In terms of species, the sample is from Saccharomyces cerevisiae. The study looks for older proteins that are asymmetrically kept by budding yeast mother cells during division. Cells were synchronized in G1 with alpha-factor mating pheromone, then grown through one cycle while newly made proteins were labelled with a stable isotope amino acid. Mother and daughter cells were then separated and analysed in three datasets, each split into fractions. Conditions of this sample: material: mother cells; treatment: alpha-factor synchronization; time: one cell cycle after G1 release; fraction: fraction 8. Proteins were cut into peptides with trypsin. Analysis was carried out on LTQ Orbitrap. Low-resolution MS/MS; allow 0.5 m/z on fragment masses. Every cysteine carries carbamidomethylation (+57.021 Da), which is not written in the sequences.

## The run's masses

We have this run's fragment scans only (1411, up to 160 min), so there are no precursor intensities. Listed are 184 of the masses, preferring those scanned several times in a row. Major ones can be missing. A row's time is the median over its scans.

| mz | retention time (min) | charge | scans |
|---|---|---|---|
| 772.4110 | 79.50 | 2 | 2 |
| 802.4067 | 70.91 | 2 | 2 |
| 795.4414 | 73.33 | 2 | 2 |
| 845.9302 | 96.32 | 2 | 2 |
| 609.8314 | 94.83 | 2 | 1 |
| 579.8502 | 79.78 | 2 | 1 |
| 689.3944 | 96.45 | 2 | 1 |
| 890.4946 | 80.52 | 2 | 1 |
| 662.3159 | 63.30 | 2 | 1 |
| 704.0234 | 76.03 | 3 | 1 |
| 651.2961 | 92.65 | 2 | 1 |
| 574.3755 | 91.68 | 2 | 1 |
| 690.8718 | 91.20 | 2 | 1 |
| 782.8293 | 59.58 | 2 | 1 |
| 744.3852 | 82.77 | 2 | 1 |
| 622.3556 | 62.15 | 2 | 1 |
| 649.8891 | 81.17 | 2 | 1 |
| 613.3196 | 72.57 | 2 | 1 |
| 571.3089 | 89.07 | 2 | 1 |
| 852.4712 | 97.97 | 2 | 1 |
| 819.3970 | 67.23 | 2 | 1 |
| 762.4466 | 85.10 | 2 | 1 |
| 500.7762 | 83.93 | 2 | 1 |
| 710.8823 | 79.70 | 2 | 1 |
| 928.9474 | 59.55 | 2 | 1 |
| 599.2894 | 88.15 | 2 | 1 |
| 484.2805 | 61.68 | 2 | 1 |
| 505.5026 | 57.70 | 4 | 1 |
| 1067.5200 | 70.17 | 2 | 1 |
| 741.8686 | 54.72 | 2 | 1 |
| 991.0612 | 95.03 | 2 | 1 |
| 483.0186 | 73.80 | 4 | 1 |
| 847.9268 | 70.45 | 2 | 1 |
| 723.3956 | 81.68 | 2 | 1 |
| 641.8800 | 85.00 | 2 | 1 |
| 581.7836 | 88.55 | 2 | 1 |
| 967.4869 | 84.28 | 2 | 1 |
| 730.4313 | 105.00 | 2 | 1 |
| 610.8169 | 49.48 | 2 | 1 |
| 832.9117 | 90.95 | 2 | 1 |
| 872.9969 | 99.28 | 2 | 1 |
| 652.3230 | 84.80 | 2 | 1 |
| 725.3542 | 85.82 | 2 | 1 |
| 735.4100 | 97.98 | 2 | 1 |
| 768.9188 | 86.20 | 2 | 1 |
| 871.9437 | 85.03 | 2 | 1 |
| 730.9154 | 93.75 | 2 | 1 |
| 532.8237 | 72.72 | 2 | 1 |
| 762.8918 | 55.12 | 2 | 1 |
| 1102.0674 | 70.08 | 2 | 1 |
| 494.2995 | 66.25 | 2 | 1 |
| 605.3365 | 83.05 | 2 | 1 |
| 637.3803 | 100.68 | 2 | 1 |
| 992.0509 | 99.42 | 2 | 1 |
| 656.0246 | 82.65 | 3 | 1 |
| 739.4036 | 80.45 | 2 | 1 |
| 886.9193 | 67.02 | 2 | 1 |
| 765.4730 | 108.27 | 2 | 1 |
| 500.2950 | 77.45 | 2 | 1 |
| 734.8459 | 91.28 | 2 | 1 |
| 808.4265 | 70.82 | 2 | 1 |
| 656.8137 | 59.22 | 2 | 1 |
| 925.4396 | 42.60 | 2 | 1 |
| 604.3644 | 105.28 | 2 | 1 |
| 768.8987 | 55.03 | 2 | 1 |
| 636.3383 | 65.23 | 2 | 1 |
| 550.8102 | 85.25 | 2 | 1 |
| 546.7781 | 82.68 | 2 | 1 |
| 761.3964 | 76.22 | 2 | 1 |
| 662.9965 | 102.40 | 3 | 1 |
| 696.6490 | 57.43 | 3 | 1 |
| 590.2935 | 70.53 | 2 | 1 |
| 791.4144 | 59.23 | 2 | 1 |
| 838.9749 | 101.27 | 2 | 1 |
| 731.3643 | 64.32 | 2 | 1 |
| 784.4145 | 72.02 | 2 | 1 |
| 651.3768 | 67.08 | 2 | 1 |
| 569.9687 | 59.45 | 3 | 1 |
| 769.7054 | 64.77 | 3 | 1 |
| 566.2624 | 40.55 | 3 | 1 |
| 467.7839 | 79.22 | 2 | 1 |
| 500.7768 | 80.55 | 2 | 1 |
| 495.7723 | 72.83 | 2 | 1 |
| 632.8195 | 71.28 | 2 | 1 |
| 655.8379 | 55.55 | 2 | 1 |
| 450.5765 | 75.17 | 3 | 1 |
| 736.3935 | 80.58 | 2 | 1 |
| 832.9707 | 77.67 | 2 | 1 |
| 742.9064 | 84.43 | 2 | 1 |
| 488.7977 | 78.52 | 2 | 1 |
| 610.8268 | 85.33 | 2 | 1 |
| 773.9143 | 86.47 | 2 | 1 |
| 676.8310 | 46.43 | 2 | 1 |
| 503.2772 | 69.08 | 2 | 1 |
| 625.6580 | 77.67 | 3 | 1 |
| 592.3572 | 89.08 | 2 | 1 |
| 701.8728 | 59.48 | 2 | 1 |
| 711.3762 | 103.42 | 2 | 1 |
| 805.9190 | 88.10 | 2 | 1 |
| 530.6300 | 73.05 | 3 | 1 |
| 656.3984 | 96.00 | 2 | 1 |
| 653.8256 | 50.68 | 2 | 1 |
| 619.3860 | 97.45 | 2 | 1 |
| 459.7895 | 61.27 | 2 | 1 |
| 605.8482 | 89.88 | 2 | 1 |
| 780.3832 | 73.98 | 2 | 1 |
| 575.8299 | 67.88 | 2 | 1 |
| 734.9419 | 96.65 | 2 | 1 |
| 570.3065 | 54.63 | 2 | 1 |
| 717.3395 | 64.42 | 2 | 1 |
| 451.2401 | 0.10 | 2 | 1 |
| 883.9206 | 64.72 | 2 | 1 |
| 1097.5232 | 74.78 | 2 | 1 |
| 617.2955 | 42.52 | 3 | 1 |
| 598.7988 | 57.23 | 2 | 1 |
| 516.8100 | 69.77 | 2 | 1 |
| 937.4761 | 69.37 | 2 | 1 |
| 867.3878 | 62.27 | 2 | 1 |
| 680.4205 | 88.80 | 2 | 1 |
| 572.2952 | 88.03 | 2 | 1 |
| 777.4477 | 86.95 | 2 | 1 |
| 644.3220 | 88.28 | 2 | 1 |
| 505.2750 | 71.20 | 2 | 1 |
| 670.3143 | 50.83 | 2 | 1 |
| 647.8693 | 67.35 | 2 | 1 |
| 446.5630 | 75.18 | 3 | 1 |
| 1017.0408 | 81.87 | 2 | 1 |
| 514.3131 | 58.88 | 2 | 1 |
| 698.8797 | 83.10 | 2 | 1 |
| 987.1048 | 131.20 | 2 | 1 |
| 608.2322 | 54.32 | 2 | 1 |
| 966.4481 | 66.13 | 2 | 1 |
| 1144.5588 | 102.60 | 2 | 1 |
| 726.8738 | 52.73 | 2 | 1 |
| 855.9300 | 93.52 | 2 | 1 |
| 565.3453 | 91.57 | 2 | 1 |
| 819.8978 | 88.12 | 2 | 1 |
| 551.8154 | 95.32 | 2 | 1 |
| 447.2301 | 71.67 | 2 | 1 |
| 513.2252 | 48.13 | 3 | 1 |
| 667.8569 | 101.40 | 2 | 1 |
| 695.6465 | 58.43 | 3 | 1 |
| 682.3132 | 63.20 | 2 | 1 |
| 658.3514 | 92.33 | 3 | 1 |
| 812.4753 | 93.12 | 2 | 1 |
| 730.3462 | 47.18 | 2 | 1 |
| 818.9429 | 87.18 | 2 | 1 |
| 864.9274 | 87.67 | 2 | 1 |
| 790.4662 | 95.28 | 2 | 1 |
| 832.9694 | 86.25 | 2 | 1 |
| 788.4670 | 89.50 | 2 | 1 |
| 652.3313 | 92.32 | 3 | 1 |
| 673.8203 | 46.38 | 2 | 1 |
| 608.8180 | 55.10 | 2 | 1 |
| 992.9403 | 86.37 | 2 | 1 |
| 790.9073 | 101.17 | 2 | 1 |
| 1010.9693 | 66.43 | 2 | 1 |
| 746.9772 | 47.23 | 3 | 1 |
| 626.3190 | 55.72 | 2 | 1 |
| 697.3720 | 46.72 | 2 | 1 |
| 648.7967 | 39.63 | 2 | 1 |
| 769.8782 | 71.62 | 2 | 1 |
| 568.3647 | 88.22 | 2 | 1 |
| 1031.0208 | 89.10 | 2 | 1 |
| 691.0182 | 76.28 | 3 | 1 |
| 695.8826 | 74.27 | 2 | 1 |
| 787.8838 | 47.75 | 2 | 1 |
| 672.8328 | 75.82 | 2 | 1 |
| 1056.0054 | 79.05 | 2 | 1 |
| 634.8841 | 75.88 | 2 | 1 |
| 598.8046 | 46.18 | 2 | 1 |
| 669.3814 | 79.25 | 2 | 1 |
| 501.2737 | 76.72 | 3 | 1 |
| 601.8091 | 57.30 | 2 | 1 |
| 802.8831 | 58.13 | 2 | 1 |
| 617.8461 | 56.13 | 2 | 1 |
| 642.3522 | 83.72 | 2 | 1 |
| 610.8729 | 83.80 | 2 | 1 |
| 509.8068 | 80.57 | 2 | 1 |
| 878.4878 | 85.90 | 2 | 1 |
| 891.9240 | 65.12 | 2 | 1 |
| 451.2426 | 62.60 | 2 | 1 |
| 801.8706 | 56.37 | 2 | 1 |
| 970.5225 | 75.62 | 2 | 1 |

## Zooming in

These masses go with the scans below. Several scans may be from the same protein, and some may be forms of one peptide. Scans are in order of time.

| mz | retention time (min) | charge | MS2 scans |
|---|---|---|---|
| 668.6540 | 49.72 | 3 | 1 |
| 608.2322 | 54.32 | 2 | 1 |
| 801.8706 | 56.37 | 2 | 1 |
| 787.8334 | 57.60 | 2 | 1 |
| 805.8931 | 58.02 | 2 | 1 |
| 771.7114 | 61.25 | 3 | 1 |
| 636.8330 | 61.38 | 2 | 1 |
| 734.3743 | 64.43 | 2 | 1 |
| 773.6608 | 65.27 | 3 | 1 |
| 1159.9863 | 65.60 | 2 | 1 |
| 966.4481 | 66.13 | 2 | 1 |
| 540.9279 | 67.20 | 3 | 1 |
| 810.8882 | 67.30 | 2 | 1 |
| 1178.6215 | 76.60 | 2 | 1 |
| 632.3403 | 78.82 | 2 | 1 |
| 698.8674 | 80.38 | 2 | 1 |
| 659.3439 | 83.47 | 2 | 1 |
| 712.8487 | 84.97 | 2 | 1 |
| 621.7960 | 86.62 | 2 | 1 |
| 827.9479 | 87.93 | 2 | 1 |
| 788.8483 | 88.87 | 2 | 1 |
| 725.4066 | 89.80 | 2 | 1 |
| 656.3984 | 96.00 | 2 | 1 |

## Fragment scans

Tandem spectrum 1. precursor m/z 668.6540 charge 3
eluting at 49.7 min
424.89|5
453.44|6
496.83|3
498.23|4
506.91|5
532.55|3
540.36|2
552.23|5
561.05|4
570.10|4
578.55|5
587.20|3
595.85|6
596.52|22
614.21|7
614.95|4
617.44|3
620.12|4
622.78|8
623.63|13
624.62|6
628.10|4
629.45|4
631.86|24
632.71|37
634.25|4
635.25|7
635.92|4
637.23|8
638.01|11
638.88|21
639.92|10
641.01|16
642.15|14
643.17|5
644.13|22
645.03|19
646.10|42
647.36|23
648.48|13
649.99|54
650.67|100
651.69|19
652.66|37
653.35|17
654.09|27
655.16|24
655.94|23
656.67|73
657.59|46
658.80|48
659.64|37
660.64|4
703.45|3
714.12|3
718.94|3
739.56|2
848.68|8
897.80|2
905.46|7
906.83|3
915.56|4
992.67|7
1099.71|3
Candidate peptides: {"AHNVSTSNNSSGPDNDLIR[Label:13C(6)]": "35%"}
Fragment annotation:
y8 905.46
b10^2+ 506.91
y9^2+ 496.83
y10^2+ 540.36

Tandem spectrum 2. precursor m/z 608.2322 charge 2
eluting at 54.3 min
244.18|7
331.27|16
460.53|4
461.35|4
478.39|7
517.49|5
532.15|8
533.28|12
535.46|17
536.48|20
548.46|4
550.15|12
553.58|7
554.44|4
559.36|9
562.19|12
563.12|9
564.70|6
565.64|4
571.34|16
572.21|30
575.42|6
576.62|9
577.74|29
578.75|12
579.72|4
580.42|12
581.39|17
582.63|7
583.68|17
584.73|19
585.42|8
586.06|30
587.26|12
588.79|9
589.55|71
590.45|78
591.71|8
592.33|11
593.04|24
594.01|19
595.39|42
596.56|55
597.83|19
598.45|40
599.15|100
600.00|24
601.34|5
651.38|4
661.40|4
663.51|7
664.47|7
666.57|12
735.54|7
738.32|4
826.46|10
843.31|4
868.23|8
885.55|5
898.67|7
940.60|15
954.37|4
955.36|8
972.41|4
Candidate peptides: {"CDNCGMFSPK": "99%"}
Fragment annotation:
prec-H2O^2+ 599.15
y3 331.27
y8 940.60
y6 666.57
b4-NH3 533.28
b4 550.15
y5-NH3 592.33
y7 826.46
b4-H2O 532.15
b7-NH3 868.23
b8-NH3 955.36
y2 244.18
y4 478.39
b7 885.55
b8 972.41
b8-H2O 954.37
b6 738.32
y4-NH3 461.35

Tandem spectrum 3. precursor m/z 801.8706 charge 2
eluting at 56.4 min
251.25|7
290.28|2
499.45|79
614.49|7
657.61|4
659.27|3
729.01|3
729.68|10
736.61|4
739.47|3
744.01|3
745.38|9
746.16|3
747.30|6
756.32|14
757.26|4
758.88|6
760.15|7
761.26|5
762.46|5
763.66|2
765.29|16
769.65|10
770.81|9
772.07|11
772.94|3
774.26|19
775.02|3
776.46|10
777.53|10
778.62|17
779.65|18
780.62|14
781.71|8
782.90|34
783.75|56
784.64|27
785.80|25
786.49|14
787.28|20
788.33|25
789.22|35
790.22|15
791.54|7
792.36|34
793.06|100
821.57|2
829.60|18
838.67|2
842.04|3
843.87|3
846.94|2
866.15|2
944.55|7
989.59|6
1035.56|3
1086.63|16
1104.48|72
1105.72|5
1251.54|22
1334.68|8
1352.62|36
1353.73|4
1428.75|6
Candidate peptides: {"LHTFCDSQDPNLR": "99%"}
Fragment annotation:
prec-H2O^2+ 793.06
y4 or b4 499.45
y9 1104.48
y11 1352.62
y10 1251.54
b6 774.26
y7 829.60
b9-H2O or y9-H2O 1086.63
b6-H2O 756.32
y12^2+ 745.38
y11-H2O 1334.68
y8 944.55
y5 614.49
b2 251.25
b8 989.59
b12 1428.75
b6-H2O isotope 757.26
y11 isotope 1353.73
b5 659.27

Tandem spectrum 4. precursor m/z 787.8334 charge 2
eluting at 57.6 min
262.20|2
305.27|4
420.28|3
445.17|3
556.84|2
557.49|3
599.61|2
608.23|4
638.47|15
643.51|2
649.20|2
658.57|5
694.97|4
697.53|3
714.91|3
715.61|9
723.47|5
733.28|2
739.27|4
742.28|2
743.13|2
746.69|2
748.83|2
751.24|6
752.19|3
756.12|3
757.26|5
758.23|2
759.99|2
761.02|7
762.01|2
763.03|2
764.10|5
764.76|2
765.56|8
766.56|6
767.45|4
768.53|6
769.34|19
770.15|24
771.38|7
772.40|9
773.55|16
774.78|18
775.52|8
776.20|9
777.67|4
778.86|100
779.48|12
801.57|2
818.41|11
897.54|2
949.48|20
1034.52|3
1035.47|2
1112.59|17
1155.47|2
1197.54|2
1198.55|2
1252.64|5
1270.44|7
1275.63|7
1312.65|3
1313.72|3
Candidate peptides: {"EGIYYMCTHDGTK": "99%"}
Fragment annotation:
prec-H2O^2+ 778.86
y8 949.48
y9 1112.59
y10^2+ 638.47
y7 818.41
y10 1275.63
b10 1270.44
b10-H2O 1252.64
y12^2+ 723.47
b6 757.26
y3 305.27
y11^2+ 694.97
y5 557.49
y4 420.28
y9^2+ 556.84
b6 isotope 758.23
b9 1155.47

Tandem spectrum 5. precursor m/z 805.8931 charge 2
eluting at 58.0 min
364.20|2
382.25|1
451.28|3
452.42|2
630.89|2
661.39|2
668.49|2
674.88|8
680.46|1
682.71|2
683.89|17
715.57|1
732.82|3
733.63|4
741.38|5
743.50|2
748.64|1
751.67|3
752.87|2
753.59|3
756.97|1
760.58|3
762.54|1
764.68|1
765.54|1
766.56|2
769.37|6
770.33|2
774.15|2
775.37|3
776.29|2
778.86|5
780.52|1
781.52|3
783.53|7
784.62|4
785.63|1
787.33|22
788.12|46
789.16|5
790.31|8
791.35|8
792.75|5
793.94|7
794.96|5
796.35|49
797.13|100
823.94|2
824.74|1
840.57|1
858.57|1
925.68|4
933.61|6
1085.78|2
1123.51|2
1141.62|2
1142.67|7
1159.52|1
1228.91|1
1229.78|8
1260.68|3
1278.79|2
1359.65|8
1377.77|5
Candidate peptides: {"EDHSGCTATSILVSK[Label:13C(6)]": "99%"}
Fragment annotation:
prec-H2O^2+ 797.13
b7 787.33
y13^2+ 683.89
y12 1229.78
y11 1142.67
b7-H2O 769.37
y14^2+ 741.38
y9 925.68
b4-H2O 451.28
y7 753.59
b3-H2O 364.20
b11-H2O 1141.62
b7-H2O isotope 770.33

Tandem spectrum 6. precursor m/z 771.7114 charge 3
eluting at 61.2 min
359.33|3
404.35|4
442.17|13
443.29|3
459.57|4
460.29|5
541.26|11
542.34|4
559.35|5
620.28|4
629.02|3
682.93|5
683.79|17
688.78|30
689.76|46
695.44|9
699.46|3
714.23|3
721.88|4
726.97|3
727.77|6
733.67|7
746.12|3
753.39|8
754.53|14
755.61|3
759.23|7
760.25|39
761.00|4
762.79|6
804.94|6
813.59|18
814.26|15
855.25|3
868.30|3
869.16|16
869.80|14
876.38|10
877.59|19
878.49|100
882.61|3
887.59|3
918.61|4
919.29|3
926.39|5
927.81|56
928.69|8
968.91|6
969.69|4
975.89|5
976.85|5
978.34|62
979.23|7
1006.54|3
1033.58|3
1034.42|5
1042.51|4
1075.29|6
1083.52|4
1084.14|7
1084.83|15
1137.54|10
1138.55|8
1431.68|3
Candidate peptides: {"DDQTVESYHIQDGHSVHLVK[Label:13C(6)]": "85%"}
Fragment annotation:
y17^2+ 978.34
y16^2+ 927.81
y12^2+ 688.78
y14^2+ or b14^2+ 813.59
y15-H2O^2+ 869.16
b4-H2O 442.17
b5-H2O 541.26
y18^3+ 695.44
b9 1075.29
b4 460.29
b5 559.35
b5-H2O isotope 542.34
y8 882.61
b4-H2O isotope 443.29
b12 1431.68

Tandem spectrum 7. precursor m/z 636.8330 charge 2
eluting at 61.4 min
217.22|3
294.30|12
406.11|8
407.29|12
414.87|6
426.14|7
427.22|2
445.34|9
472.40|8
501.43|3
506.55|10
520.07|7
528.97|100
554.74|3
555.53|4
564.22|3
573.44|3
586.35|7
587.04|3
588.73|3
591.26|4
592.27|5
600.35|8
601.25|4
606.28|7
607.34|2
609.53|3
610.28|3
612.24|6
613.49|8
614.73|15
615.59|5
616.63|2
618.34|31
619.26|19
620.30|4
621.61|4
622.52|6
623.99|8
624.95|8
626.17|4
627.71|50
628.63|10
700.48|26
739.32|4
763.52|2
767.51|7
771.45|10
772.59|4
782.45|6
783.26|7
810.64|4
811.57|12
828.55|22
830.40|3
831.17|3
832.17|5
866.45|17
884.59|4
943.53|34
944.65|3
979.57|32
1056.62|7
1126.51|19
Candidate peptides: {"TDIDQGHVIFK": "99%"}
Fragment annotation:
y9^2+ 528.97
prec-H2O^2+ 627.71
y8 943.53
b9 979.57
y6 700.48
y7 828.55
b10 1126.51
b8 866.45
y7-NH3 811.57
y3 407.29
y2 294.30
y4 506.55
b4 445.34
y8^2+ 472.40
b7 767.51
y10^2+ 586.35
y9 1056.62
y7^2+ 414.87
b6-H2O 612.24
b2 217.22
y8 isotope 944.65
b5 573.44

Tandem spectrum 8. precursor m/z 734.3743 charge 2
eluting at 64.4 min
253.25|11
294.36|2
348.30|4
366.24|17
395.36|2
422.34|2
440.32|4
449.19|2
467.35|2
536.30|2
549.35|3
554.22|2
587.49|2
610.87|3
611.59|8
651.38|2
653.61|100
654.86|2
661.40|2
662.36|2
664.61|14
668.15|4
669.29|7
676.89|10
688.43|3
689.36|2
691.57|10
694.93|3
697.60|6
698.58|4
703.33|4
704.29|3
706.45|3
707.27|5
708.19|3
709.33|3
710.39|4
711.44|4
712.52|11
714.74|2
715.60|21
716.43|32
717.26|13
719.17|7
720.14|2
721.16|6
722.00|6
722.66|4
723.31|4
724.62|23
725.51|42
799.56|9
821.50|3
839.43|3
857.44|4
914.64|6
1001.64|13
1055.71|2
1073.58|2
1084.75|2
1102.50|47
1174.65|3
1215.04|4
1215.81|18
Candidate peptides: {"DHITSDSTPLTFK[Label:13C(6)]": "99%"}
Fragment annotation:
y10 1102.50
prec-H2O^2+ 725.51
y11 1215.81
b3 366.24
y9 1001.64
y6 712.52
b2 253.25
y12^2+ 676.89
y7 799.56
y5 611.59
b6 669.29
y8 914.64
b3-H2O 348.30
b8 857.44
b8-H2O 839.43
b4 467.35
b6-H2O 651.38
b5 554.22
y10-H2O 1084.75
b5-H2O 536.30

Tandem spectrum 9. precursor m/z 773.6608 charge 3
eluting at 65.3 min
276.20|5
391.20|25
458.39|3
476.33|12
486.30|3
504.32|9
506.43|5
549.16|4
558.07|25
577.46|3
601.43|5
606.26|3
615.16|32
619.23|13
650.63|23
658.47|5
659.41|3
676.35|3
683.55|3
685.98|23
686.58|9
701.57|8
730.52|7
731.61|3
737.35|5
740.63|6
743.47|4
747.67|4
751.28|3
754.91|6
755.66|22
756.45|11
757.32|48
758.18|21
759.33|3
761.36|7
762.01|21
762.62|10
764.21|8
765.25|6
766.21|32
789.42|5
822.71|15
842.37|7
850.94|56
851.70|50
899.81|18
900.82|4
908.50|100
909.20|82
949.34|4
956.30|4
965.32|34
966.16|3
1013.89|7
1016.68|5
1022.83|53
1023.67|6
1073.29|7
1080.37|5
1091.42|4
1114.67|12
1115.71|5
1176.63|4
Candidate peptides: {"CDDIDGLCAANPNYYAGHHR": "99%"}
Fragment annotation:
y16^2+ 908.50
y15^2+ 850.94
y18^2+ 1022.83
y17^2+ 965.32
y13^2+ 766.21
y10^2+ 615.16
b3 391.20
y9^2+ 558.07
y12^2+ 685.98
y11^2+ 650.63
y16-H2O^2+ or y16-NH3^2+ 899.81
y14^2+ 822.71
b5 619.23
y9 1114.67
a4 476.33
b4 504.32
y6 740.63
b2 276.20
y19^2+ 1080.37
y9 isotope 1115.71
y4 506.43
b7 789.42
b10 1091.42
b8 949.34
b6 676.35
b4-H2O 486.30
y5 577.46

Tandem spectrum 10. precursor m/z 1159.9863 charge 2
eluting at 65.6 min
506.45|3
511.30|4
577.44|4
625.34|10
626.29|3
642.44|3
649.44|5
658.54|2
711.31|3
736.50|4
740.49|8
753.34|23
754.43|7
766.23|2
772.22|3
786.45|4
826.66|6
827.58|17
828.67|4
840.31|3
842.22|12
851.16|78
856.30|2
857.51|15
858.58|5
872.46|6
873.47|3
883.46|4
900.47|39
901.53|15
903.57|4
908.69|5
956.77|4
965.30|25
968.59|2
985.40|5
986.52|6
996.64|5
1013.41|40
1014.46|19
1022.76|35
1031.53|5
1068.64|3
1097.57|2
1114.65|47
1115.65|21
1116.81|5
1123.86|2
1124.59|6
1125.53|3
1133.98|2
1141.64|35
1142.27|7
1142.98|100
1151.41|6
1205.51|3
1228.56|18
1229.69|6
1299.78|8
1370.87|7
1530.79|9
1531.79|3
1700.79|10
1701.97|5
The same neutral mass as scan 9, at another charge and at about the same time. Shared peaks include scan 9's y4, y5, y6, y9, y15^2+, y16^2+, y17^2+ and y18^2+.
Candidate peptides: {"CDDIDGLCAANPNYYAGHHR": "99%"}
Fragment annotation:
y15^2+ 851.16
y9 1114.65
y18^2+ 1022.76
y17^2+ 965.30
y9 isotope 1115.65
y10 1228.56
y15 1700.79
y13 1530.79
y6 740.49
y11 1299.78
y12 1370.87
y10 isotope 1229.69
y16^2+ 908.69
y15 isotope 1701.97
y5 577.44
y7 903.57
y13 isotope 1531.79
y4 506.45
b11 1205.51
y9-NH3 1097.57

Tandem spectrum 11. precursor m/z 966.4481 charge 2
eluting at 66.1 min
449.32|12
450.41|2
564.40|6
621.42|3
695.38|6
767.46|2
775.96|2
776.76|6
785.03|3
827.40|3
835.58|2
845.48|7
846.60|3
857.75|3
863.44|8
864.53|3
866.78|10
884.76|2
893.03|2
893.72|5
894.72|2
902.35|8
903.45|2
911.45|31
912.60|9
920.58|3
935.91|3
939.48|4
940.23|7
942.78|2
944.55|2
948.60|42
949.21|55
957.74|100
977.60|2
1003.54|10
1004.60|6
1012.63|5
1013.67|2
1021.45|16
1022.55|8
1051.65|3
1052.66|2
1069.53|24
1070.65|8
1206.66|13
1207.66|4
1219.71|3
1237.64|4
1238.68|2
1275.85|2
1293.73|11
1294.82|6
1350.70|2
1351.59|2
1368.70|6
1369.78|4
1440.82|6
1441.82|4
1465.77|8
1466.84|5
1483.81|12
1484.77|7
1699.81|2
Candidate peptides: no peptide assigned

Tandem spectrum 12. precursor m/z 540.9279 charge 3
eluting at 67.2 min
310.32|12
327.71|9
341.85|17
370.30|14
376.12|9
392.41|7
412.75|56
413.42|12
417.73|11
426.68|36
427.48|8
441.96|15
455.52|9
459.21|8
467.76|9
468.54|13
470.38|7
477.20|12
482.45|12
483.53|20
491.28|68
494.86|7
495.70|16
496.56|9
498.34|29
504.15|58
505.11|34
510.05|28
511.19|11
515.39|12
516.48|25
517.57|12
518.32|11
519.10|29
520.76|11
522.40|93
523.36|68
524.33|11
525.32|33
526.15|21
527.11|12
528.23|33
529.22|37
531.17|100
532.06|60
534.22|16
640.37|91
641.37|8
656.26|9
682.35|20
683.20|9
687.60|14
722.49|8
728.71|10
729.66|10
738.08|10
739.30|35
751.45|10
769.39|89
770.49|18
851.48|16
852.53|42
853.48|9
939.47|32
Candidate peptides: {"CSIHLAGLEDSQYK": "99%"}
Fragment annotation:
y5 640.37
y6 769.39
b9^2+ 491.28
b8 852.53
b8^2+ 426.68
b7 739.30
y4 525.32
y8 939.47
b4 498.34
b6 682.35
y6 isotope 770.49
b6^2+ 341.85
y7^2+ 441.96
b7^2+ 370.30
y12^2+ 687.60
b9-H2O^2+ 482.45
y2 310.32
b13^2+ 738.08
b6 isotope 683.20
b8 isotope 853.48
b12^2+ 656.26
y5 isotope 641.37
y8^2+ 470.38

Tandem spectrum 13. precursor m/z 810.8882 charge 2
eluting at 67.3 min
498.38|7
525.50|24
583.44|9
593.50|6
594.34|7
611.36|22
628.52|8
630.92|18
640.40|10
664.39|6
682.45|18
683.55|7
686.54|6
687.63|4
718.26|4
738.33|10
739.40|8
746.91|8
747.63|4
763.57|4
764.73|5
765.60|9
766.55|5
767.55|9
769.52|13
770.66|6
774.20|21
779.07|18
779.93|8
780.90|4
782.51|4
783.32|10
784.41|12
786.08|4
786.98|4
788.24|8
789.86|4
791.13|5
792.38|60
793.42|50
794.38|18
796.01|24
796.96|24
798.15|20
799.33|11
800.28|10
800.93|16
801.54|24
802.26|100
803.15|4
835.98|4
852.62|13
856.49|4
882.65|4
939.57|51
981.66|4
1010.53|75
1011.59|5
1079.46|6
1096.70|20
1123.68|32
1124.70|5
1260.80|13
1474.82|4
Same neutral mass as scan 12, in a different charge state and at about the same time. The peaks in common include that scan's b4, b6, b8, y4, y5, y6 and y8.
Candidate peptides: {"CSIHLAGLEDSQYK": "99%"}
Fragment annotation:
prec-H2O^2+ 802.26
y9 1010.53
y8 939.57
y10 1123.68
y4 525.50
b5 611.36
b10 1096.70
b6 682.45
y11^2+ 630.92
y11 1260.80
y6 769.52
b8 852.62
y5 640.40
a5 583.44
b6 isotope 683.55
b4 498.38
b5-H2O 593.50
b6-H2O 664.39
y6 isotope 770.66
y10 isotope 1124.70
y9 isotope 1011.59
b9 981.66
y7 882.65
b13 1474.82

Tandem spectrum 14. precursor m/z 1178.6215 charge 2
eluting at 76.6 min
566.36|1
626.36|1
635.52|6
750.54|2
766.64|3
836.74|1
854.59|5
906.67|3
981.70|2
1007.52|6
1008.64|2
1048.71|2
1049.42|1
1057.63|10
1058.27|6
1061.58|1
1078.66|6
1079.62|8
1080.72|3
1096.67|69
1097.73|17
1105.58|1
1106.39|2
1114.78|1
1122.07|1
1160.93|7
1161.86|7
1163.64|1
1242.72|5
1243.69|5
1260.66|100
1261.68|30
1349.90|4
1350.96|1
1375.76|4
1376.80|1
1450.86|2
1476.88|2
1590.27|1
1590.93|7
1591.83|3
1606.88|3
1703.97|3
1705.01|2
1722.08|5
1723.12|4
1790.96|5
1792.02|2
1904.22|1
Candidate peptides: {"NKPLLSINTDPGVTGVDSSSLNK": "99%"}
Fragment annotation:
y13 1260.66
b10 1096.67
y13 isotope 1261.68
b10 isotope 1097.73
y21^2+ 1057.63
b10-NH3 1079.62
y16 1590.93
y10 1007.52
b10-H2O 1078.66
b17 1722.08
y13-NH3 1243.69
y13-H2O 1242.72
y14 1375.76
b13 1349.90
b17 isotope 1723.12
b7 766.64
b16 1606.88
y16 isotope 1591.83
y9 906.67
b10-NH3 isotope 1080.72
b9 981.70
y15 1476.88
y7 750.54
y10 isotope 1008.64
b14 1450.86
b13 isotope 1350.96
y14 isotope 1376.80

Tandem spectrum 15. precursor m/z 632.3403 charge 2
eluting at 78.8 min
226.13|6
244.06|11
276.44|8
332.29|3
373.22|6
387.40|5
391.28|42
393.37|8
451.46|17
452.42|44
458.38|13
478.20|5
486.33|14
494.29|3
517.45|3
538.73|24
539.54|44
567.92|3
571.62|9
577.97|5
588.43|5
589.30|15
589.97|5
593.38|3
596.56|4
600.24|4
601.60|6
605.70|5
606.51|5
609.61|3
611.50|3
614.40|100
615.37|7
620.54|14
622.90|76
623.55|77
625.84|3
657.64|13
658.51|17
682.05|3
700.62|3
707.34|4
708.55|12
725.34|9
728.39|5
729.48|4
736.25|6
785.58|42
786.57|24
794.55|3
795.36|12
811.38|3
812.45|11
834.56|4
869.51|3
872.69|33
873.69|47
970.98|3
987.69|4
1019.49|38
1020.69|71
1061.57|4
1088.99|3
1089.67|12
Candidate peptides: unidentified

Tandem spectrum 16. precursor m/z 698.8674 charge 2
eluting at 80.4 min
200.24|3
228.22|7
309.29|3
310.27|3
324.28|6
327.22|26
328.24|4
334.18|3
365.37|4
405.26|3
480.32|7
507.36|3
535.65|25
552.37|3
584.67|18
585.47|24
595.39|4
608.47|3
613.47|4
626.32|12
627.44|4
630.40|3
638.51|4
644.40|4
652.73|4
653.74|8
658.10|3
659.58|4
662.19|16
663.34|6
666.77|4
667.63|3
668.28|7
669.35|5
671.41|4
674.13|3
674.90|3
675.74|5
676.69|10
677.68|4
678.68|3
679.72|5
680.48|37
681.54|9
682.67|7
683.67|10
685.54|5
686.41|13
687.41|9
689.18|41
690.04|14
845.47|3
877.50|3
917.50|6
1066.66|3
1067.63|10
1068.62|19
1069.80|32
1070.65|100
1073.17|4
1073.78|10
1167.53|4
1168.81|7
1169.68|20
Candidate peptides: none found

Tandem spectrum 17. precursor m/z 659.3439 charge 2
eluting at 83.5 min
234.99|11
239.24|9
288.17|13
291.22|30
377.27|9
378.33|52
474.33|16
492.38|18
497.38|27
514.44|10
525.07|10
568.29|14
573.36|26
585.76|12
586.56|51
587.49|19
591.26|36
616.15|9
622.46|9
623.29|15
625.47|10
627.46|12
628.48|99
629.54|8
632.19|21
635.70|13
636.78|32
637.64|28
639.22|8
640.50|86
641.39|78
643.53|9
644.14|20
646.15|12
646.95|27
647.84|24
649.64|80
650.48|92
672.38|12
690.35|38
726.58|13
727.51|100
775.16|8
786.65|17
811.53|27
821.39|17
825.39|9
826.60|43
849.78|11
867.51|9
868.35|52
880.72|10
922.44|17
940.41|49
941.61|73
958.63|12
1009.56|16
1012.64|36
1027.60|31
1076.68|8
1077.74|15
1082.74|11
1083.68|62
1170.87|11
Candidate peptides: {"FSAADVVMLSGSK[Label:13C(6)]": "99%"}
Fragment annotation:
y7 727.51
y6 628.48
prec-H2O^2+ 650.48
y9 941.61
y11 1083.68
y8 826.60
b7 690.35
b6 591.26
y10 1012.64
y5 497.38
b6-H2O 573.36
b5 492.38
b8 821.39
b5-H2O 474.33
b3-H2O 288.17
b7-H2O 672.38
b4 377.27
y6 isotope 629.54

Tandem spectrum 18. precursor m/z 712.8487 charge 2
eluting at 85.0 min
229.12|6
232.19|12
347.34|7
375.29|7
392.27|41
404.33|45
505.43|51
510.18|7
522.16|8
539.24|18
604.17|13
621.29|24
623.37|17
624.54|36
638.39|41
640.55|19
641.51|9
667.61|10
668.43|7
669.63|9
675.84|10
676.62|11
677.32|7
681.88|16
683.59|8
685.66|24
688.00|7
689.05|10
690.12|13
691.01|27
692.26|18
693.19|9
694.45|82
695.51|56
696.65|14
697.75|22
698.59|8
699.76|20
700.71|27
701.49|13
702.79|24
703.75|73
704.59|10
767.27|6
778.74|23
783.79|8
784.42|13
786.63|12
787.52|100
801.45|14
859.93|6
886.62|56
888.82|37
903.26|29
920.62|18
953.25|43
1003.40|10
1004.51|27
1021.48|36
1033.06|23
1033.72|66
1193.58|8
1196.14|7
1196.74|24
Candidate peptides: {"NNYFVYLTGDGR[Label:13C(6)]": "85%"}
Fragment annotation:
y7 787.52
prec-H2O^2+ 703.75
y9 1033.72
y8 886.62
b3 392.27
b5 638.39
y6 624.54
b5-NH3 621.29
y10 1196.74
b4 539.24
b6 801.45
b6-NH3 784.42
b4-NH3 522.16
b3-NH3 375.29
b2 229.12

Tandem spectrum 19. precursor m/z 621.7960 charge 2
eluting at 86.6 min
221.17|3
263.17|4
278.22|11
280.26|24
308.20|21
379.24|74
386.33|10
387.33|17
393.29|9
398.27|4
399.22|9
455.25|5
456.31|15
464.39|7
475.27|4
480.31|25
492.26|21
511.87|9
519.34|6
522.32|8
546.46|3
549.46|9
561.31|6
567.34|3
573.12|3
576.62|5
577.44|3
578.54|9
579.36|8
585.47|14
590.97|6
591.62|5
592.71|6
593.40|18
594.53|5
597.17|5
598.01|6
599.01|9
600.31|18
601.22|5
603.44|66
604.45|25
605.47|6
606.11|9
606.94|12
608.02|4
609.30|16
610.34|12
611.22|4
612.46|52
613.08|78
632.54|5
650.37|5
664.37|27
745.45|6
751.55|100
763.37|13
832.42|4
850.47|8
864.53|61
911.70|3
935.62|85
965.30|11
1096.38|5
Candidate peptides: {"CFALSALSDMK": "99%"}
Fragment annotation:
y7 751.55
y9 935.62
prec-H2O^2+ 613.08
b3 379.24
y8 864.53
y6 664.37
y4 480.31
a2 280.26
b2 308.20
b4 492.26
y5 593.40
b7 763.37
y2 278.22
y3 393.29
b8 850.47
b5 579.36
a4 464.39
b7-H2O 745.45
b5-H2O 561.31
b6 650.37
y5 isotope 594.53
b8-H2O 832.42
b4-NH3 475.27

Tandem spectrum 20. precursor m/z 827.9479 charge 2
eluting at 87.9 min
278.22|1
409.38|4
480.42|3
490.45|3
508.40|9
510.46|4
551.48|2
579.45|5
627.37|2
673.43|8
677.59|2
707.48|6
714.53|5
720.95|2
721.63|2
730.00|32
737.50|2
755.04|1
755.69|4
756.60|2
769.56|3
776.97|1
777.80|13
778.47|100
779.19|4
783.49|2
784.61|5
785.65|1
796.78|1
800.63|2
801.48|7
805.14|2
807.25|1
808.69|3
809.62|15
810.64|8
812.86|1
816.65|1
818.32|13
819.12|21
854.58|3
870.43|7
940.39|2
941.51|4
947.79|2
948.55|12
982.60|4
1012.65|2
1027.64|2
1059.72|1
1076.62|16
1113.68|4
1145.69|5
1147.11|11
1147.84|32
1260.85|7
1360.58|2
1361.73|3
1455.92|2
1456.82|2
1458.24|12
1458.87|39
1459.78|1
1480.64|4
Candidate peptides: no reliable match

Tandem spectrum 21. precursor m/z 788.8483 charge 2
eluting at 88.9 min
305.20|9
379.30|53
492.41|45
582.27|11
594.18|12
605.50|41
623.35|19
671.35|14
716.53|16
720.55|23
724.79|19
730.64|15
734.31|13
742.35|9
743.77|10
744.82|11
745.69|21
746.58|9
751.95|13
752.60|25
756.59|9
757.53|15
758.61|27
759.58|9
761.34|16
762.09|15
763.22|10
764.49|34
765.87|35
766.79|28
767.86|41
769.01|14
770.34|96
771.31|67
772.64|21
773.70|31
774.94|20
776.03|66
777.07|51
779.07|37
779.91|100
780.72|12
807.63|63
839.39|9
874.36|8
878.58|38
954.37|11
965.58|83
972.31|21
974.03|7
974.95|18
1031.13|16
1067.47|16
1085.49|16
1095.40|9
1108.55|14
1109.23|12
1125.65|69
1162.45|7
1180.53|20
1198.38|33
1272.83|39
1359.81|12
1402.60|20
Candidate peptides: {"CGSFCSASDILGFR": "99%"}
Fragment annotation:
prec-H2O^2+ 779.91
b7 770.34
y9 965.58
y10 1125.65
y7 807.63
y3 379.30
y4 492.41
y5 605.50
y11 1272.83
y8 878.58
y6 720.55
b9 972.31
b11-H2O 1180.53
b13 1402.60
b10 1085.49
b10-H2O 1067.47
a6 671.35
y12 1359.81
b9-H2O 954.37
b3 305.20
b8-H2O 839.39
a7 742.35

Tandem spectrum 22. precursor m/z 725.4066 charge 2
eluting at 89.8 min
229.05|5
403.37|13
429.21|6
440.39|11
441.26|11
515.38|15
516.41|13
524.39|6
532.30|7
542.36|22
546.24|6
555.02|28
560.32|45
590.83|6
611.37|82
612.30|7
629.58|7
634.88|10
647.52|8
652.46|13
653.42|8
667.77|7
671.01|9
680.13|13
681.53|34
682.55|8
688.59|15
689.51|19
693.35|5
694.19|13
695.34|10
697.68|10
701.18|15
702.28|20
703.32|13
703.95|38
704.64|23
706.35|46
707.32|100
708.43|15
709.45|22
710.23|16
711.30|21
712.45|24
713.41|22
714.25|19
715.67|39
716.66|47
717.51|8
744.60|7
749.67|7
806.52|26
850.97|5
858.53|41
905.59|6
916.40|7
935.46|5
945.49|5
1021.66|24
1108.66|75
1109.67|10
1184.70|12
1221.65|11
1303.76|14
Candidate peptides: {"DIISYNDIIHLK[Label:13C(6)]": "99%"}
Fragment annotation:
y10^2+ or y5-H2O 611.37
y9 1108.66
prec-H2O^2+ 716.66
b6 706.35
y7 858.53
y9^2+ 555.02
y8 1021.66
y3 403.37
b10 1184.70
y10 1221.65
y9 isotope 1109.67
y5 629.58
y6 744.60
b8-H2O 916.40
b4 429.21
b2 229.05

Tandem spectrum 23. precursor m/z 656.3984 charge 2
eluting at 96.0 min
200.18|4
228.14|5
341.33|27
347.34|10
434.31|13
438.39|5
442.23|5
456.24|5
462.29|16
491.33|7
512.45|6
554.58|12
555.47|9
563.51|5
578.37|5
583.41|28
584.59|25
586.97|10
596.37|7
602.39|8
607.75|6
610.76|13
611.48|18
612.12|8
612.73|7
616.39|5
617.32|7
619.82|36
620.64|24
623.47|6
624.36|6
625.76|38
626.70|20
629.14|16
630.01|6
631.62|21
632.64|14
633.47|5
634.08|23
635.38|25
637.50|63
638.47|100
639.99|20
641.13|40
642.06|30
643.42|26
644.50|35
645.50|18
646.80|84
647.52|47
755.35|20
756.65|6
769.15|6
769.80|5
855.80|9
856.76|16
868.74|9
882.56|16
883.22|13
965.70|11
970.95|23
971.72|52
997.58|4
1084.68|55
Candidate peptides: {"NLIDSPILVSLK": "98%"}
Fragment annotation:
y10 1084.68
y9 971.72
prec-H2O^2+ 647.52
b3 341.33
y8 856.76
b9 965.70
y3 347.34
b6-NH3 623.47
b4 456.24
b2 228.14
b4-H2O 438.39
a2 200.18

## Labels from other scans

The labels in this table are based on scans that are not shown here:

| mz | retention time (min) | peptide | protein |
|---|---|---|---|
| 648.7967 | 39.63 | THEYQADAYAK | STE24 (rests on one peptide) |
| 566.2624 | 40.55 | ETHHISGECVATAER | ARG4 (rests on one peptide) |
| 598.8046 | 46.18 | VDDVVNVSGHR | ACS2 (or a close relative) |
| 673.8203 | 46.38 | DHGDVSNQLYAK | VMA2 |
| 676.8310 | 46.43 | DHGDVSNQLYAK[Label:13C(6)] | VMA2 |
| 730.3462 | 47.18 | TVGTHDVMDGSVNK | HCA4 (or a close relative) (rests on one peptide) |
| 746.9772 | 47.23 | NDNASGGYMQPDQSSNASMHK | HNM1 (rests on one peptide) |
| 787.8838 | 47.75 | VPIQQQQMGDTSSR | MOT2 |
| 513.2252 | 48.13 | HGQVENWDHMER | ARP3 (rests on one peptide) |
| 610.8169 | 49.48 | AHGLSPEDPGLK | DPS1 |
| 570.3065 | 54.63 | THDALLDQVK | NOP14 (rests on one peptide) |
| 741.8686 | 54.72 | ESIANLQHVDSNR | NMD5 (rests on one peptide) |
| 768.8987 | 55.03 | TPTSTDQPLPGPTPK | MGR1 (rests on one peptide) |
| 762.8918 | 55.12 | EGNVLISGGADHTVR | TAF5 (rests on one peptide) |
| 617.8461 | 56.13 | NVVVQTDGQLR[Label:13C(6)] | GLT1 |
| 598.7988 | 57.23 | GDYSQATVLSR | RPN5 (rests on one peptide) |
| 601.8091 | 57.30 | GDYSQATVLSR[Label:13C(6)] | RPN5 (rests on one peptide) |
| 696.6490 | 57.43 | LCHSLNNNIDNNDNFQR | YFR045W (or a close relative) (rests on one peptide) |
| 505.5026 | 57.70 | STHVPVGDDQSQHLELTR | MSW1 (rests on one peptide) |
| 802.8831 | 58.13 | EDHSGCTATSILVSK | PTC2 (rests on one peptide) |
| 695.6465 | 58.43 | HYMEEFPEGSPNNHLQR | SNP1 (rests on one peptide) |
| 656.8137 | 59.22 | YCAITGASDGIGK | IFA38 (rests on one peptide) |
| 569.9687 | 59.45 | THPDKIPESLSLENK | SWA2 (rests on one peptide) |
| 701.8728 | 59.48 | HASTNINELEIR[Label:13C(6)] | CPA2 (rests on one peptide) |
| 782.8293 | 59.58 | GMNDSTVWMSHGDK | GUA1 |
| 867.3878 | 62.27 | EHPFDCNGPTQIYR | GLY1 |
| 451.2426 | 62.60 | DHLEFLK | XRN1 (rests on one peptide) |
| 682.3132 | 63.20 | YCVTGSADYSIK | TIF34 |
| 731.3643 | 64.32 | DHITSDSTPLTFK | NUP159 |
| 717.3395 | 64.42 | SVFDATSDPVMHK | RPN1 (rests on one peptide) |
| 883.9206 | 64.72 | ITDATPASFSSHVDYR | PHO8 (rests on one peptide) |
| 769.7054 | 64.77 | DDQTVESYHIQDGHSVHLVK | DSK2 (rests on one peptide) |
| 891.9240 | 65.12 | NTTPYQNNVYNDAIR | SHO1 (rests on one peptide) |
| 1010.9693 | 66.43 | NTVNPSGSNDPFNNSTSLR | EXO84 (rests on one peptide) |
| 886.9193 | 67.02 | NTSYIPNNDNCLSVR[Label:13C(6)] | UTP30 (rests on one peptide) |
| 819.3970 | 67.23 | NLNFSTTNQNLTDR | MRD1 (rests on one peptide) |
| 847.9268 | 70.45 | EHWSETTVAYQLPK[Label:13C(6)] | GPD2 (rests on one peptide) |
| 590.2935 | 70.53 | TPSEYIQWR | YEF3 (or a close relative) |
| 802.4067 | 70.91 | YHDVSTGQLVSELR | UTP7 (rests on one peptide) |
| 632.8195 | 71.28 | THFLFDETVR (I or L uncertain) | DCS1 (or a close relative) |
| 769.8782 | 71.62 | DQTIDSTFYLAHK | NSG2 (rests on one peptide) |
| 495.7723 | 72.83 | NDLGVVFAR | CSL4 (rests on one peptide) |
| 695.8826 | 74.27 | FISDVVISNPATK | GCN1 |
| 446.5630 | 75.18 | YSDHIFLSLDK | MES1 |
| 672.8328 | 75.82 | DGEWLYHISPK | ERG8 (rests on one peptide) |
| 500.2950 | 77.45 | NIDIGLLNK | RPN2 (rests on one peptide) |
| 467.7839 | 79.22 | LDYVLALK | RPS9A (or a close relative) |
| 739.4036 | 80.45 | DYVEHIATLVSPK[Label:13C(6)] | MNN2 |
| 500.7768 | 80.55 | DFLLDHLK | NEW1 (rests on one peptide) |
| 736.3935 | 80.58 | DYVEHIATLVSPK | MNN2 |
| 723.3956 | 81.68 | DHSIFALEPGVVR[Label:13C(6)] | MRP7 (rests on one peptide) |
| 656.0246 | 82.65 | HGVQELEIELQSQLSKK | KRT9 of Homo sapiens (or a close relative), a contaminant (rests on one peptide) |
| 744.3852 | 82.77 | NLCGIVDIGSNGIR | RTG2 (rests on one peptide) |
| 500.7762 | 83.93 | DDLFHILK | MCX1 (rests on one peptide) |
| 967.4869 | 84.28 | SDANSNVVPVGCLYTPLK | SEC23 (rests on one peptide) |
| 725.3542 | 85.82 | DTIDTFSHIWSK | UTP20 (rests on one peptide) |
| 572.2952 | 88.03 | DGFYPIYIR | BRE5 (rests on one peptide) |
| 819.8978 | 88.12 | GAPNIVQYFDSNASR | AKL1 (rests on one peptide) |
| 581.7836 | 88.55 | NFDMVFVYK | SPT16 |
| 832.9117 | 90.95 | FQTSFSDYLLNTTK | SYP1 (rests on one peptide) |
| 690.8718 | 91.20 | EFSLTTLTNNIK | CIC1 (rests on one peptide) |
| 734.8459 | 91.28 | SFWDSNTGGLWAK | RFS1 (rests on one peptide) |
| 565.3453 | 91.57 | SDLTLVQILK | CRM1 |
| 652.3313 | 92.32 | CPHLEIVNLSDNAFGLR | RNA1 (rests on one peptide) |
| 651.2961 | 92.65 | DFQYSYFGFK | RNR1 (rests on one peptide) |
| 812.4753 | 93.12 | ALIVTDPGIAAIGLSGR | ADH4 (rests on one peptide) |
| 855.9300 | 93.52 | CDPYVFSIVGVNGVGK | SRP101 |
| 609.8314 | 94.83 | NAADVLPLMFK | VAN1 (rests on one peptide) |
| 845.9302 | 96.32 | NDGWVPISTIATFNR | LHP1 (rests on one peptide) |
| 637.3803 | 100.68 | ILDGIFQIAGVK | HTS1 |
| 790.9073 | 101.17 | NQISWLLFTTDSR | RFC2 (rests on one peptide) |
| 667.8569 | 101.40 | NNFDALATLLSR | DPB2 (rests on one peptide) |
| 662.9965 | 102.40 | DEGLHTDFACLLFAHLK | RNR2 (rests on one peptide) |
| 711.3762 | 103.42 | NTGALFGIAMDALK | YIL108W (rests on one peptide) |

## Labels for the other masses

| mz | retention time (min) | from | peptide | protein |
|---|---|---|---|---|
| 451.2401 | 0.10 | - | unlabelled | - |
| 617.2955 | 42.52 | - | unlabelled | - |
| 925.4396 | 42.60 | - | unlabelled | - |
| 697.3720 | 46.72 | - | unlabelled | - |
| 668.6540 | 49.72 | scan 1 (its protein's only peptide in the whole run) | AHNVSTSNNSSGPDNDLIR[Label:13C(6)] (only a guess) | TY1B-NL1 (or a close relative), if the peptide is right (rests on one peptide) |
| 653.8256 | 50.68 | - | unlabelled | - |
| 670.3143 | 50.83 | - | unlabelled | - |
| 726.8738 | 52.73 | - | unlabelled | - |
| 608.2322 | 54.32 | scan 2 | CDNCGMFSPK | RPA190 |
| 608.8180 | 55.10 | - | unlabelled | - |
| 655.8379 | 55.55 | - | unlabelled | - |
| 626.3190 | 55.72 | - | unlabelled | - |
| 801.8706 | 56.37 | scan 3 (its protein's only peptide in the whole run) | LHTFCDSQDPNLR | APL5 (rests on one peptide) |
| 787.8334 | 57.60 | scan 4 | EGIYYMCTHDGTK | YJR142W |
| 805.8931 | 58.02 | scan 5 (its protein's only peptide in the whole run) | EDHSGCTATSILVSK[Label:13C(6)] | PTC2 (rests on one peptide) |
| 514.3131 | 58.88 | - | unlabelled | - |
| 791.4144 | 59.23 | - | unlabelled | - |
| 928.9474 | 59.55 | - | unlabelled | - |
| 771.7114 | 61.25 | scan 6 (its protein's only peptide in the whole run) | DDQTVESYHIQDGHSVHLVK[Label:13C(6)] | DSK2 (rests on one peptide) |
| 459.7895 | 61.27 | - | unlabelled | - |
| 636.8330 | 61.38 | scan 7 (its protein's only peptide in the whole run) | TDIDQGHVIFK | SGV1 (rests on one peptide) |
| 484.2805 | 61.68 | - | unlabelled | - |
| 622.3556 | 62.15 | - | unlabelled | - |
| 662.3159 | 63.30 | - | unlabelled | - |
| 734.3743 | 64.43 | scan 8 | DHITSDSTPLTFK[Label:13C(6)] | NUP159 |
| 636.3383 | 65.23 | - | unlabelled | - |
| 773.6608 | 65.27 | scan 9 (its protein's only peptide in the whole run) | CDDIDGLCAANPNYYAGHHR | ZPS1 (rests on one peptide) |
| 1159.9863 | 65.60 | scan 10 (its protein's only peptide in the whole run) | CDDIDGLCAANPNYYAGHHR | ZPS1 (rests on one peptide) |
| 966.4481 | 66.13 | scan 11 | unlabelled | - |
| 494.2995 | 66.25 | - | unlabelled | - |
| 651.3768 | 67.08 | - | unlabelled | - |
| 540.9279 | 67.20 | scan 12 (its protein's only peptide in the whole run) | CSIHLAGLEDSQYK | HMT1 (rests on one peptide) |
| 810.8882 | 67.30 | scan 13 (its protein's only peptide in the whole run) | CSIHLAGLEDSQYK | HMT1 (rests on one peptide) |
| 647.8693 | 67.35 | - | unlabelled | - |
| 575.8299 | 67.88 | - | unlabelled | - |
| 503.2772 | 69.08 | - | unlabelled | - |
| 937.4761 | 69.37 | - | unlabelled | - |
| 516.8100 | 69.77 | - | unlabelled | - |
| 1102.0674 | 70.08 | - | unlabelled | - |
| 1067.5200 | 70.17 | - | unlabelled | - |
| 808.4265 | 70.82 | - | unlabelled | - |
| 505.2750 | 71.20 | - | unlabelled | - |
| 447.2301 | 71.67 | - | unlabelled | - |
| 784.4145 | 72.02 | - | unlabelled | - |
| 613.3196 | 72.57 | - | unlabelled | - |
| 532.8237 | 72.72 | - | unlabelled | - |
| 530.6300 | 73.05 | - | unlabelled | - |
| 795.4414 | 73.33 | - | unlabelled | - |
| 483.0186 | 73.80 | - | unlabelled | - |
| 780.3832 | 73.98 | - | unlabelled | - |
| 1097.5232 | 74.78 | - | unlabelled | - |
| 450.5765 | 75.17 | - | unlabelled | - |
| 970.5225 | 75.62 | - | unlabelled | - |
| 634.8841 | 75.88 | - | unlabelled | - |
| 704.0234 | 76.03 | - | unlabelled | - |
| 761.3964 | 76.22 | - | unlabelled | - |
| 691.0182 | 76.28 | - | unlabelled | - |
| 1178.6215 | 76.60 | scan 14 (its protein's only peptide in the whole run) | NKPLLSINTDPGVTGVDSSSLNK | RCN2 (rests on one peptide) |
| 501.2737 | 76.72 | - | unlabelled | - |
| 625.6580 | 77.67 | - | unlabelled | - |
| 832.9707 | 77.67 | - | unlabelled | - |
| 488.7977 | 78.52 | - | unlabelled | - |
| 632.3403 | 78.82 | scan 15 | unlabelled | - |
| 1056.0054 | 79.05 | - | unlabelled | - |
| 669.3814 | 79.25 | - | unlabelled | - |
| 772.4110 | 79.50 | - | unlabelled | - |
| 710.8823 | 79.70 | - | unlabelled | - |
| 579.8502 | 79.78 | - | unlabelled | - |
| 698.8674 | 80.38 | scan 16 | unlabelled | - |
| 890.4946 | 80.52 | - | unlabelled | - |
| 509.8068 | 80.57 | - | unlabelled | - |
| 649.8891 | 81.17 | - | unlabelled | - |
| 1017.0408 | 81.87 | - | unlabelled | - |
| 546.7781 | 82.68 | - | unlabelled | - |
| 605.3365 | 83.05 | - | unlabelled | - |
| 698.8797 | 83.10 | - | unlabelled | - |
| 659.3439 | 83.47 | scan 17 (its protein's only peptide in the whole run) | FSAADVVMLSGSK[Label:13C(6)] | MCA1 (rests on one peptide) |
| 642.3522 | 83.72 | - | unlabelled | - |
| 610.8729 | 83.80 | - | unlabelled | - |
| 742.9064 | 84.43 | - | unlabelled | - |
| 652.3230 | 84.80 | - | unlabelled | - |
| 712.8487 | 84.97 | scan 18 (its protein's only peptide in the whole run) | NNYFVYLTGDGR[Label:13C(6)] | AAT1 (rests on one peptide) |
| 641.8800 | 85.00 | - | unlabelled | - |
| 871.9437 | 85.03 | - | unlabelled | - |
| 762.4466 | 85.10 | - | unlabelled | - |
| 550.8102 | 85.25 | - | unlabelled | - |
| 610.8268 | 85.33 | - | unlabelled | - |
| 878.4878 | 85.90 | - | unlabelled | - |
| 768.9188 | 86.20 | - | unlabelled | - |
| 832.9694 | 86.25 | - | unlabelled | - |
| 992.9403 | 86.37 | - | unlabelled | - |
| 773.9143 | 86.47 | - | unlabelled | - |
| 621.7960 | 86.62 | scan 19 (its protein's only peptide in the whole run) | CFALSALSDMK | APL6 (rests on one peptide) |
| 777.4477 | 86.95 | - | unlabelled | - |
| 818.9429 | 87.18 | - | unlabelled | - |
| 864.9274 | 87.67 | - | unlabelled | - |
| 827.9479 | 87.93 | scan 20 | unlabelled | - |
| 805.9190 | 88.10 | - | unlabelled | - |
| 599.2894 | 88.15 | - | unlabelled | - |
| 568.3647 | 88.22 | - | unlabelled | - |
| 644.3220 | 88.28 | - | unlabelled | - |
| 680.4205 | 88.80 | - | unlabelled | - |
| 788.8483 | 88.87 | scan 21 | CGSFCSASDILGFR | NUP170 |
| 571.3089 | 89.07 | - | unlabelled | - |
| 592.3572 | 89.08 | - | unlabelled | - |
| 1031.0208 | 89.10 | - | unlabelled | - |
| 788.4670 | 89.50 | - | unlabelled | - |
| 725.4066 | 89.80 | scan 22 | DIISYNDIIHLK[Label:13C(6)] | NUP170 |
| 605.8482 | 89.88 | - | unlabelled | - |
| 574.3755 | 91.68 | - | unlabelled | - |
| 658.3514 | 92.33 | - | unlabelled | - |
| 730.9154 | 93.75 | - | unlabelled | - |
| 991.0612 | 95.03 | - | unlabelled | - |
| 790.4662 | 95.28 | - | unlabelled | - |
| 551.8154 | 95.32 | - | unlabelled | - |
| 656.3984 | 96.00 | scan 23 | NLIDSPILVSLK | TOM1 |
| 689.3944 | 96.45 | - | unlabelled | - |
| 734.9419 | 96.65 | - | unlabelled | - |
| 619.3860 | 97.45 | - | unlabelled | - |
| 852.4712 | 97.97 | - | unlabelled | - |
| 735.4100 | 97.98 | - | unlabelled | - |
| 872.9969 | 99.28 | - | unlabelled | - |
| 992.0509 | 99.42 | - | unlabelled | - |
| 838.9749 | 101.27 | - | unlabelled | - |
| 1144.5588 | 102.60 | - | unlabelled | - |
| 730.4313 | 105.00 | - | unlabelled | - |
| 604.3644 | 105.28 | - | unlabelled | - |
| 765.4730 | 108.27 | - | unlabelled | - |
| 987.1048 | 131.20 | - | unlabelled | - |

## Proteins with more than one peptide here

- Scans 21 and 22: 2 peptides of Nucleoporin NUP170 (NUP170, P38181). These scans cover residues 992-1005 and 1464-1475 of its 1502 residues.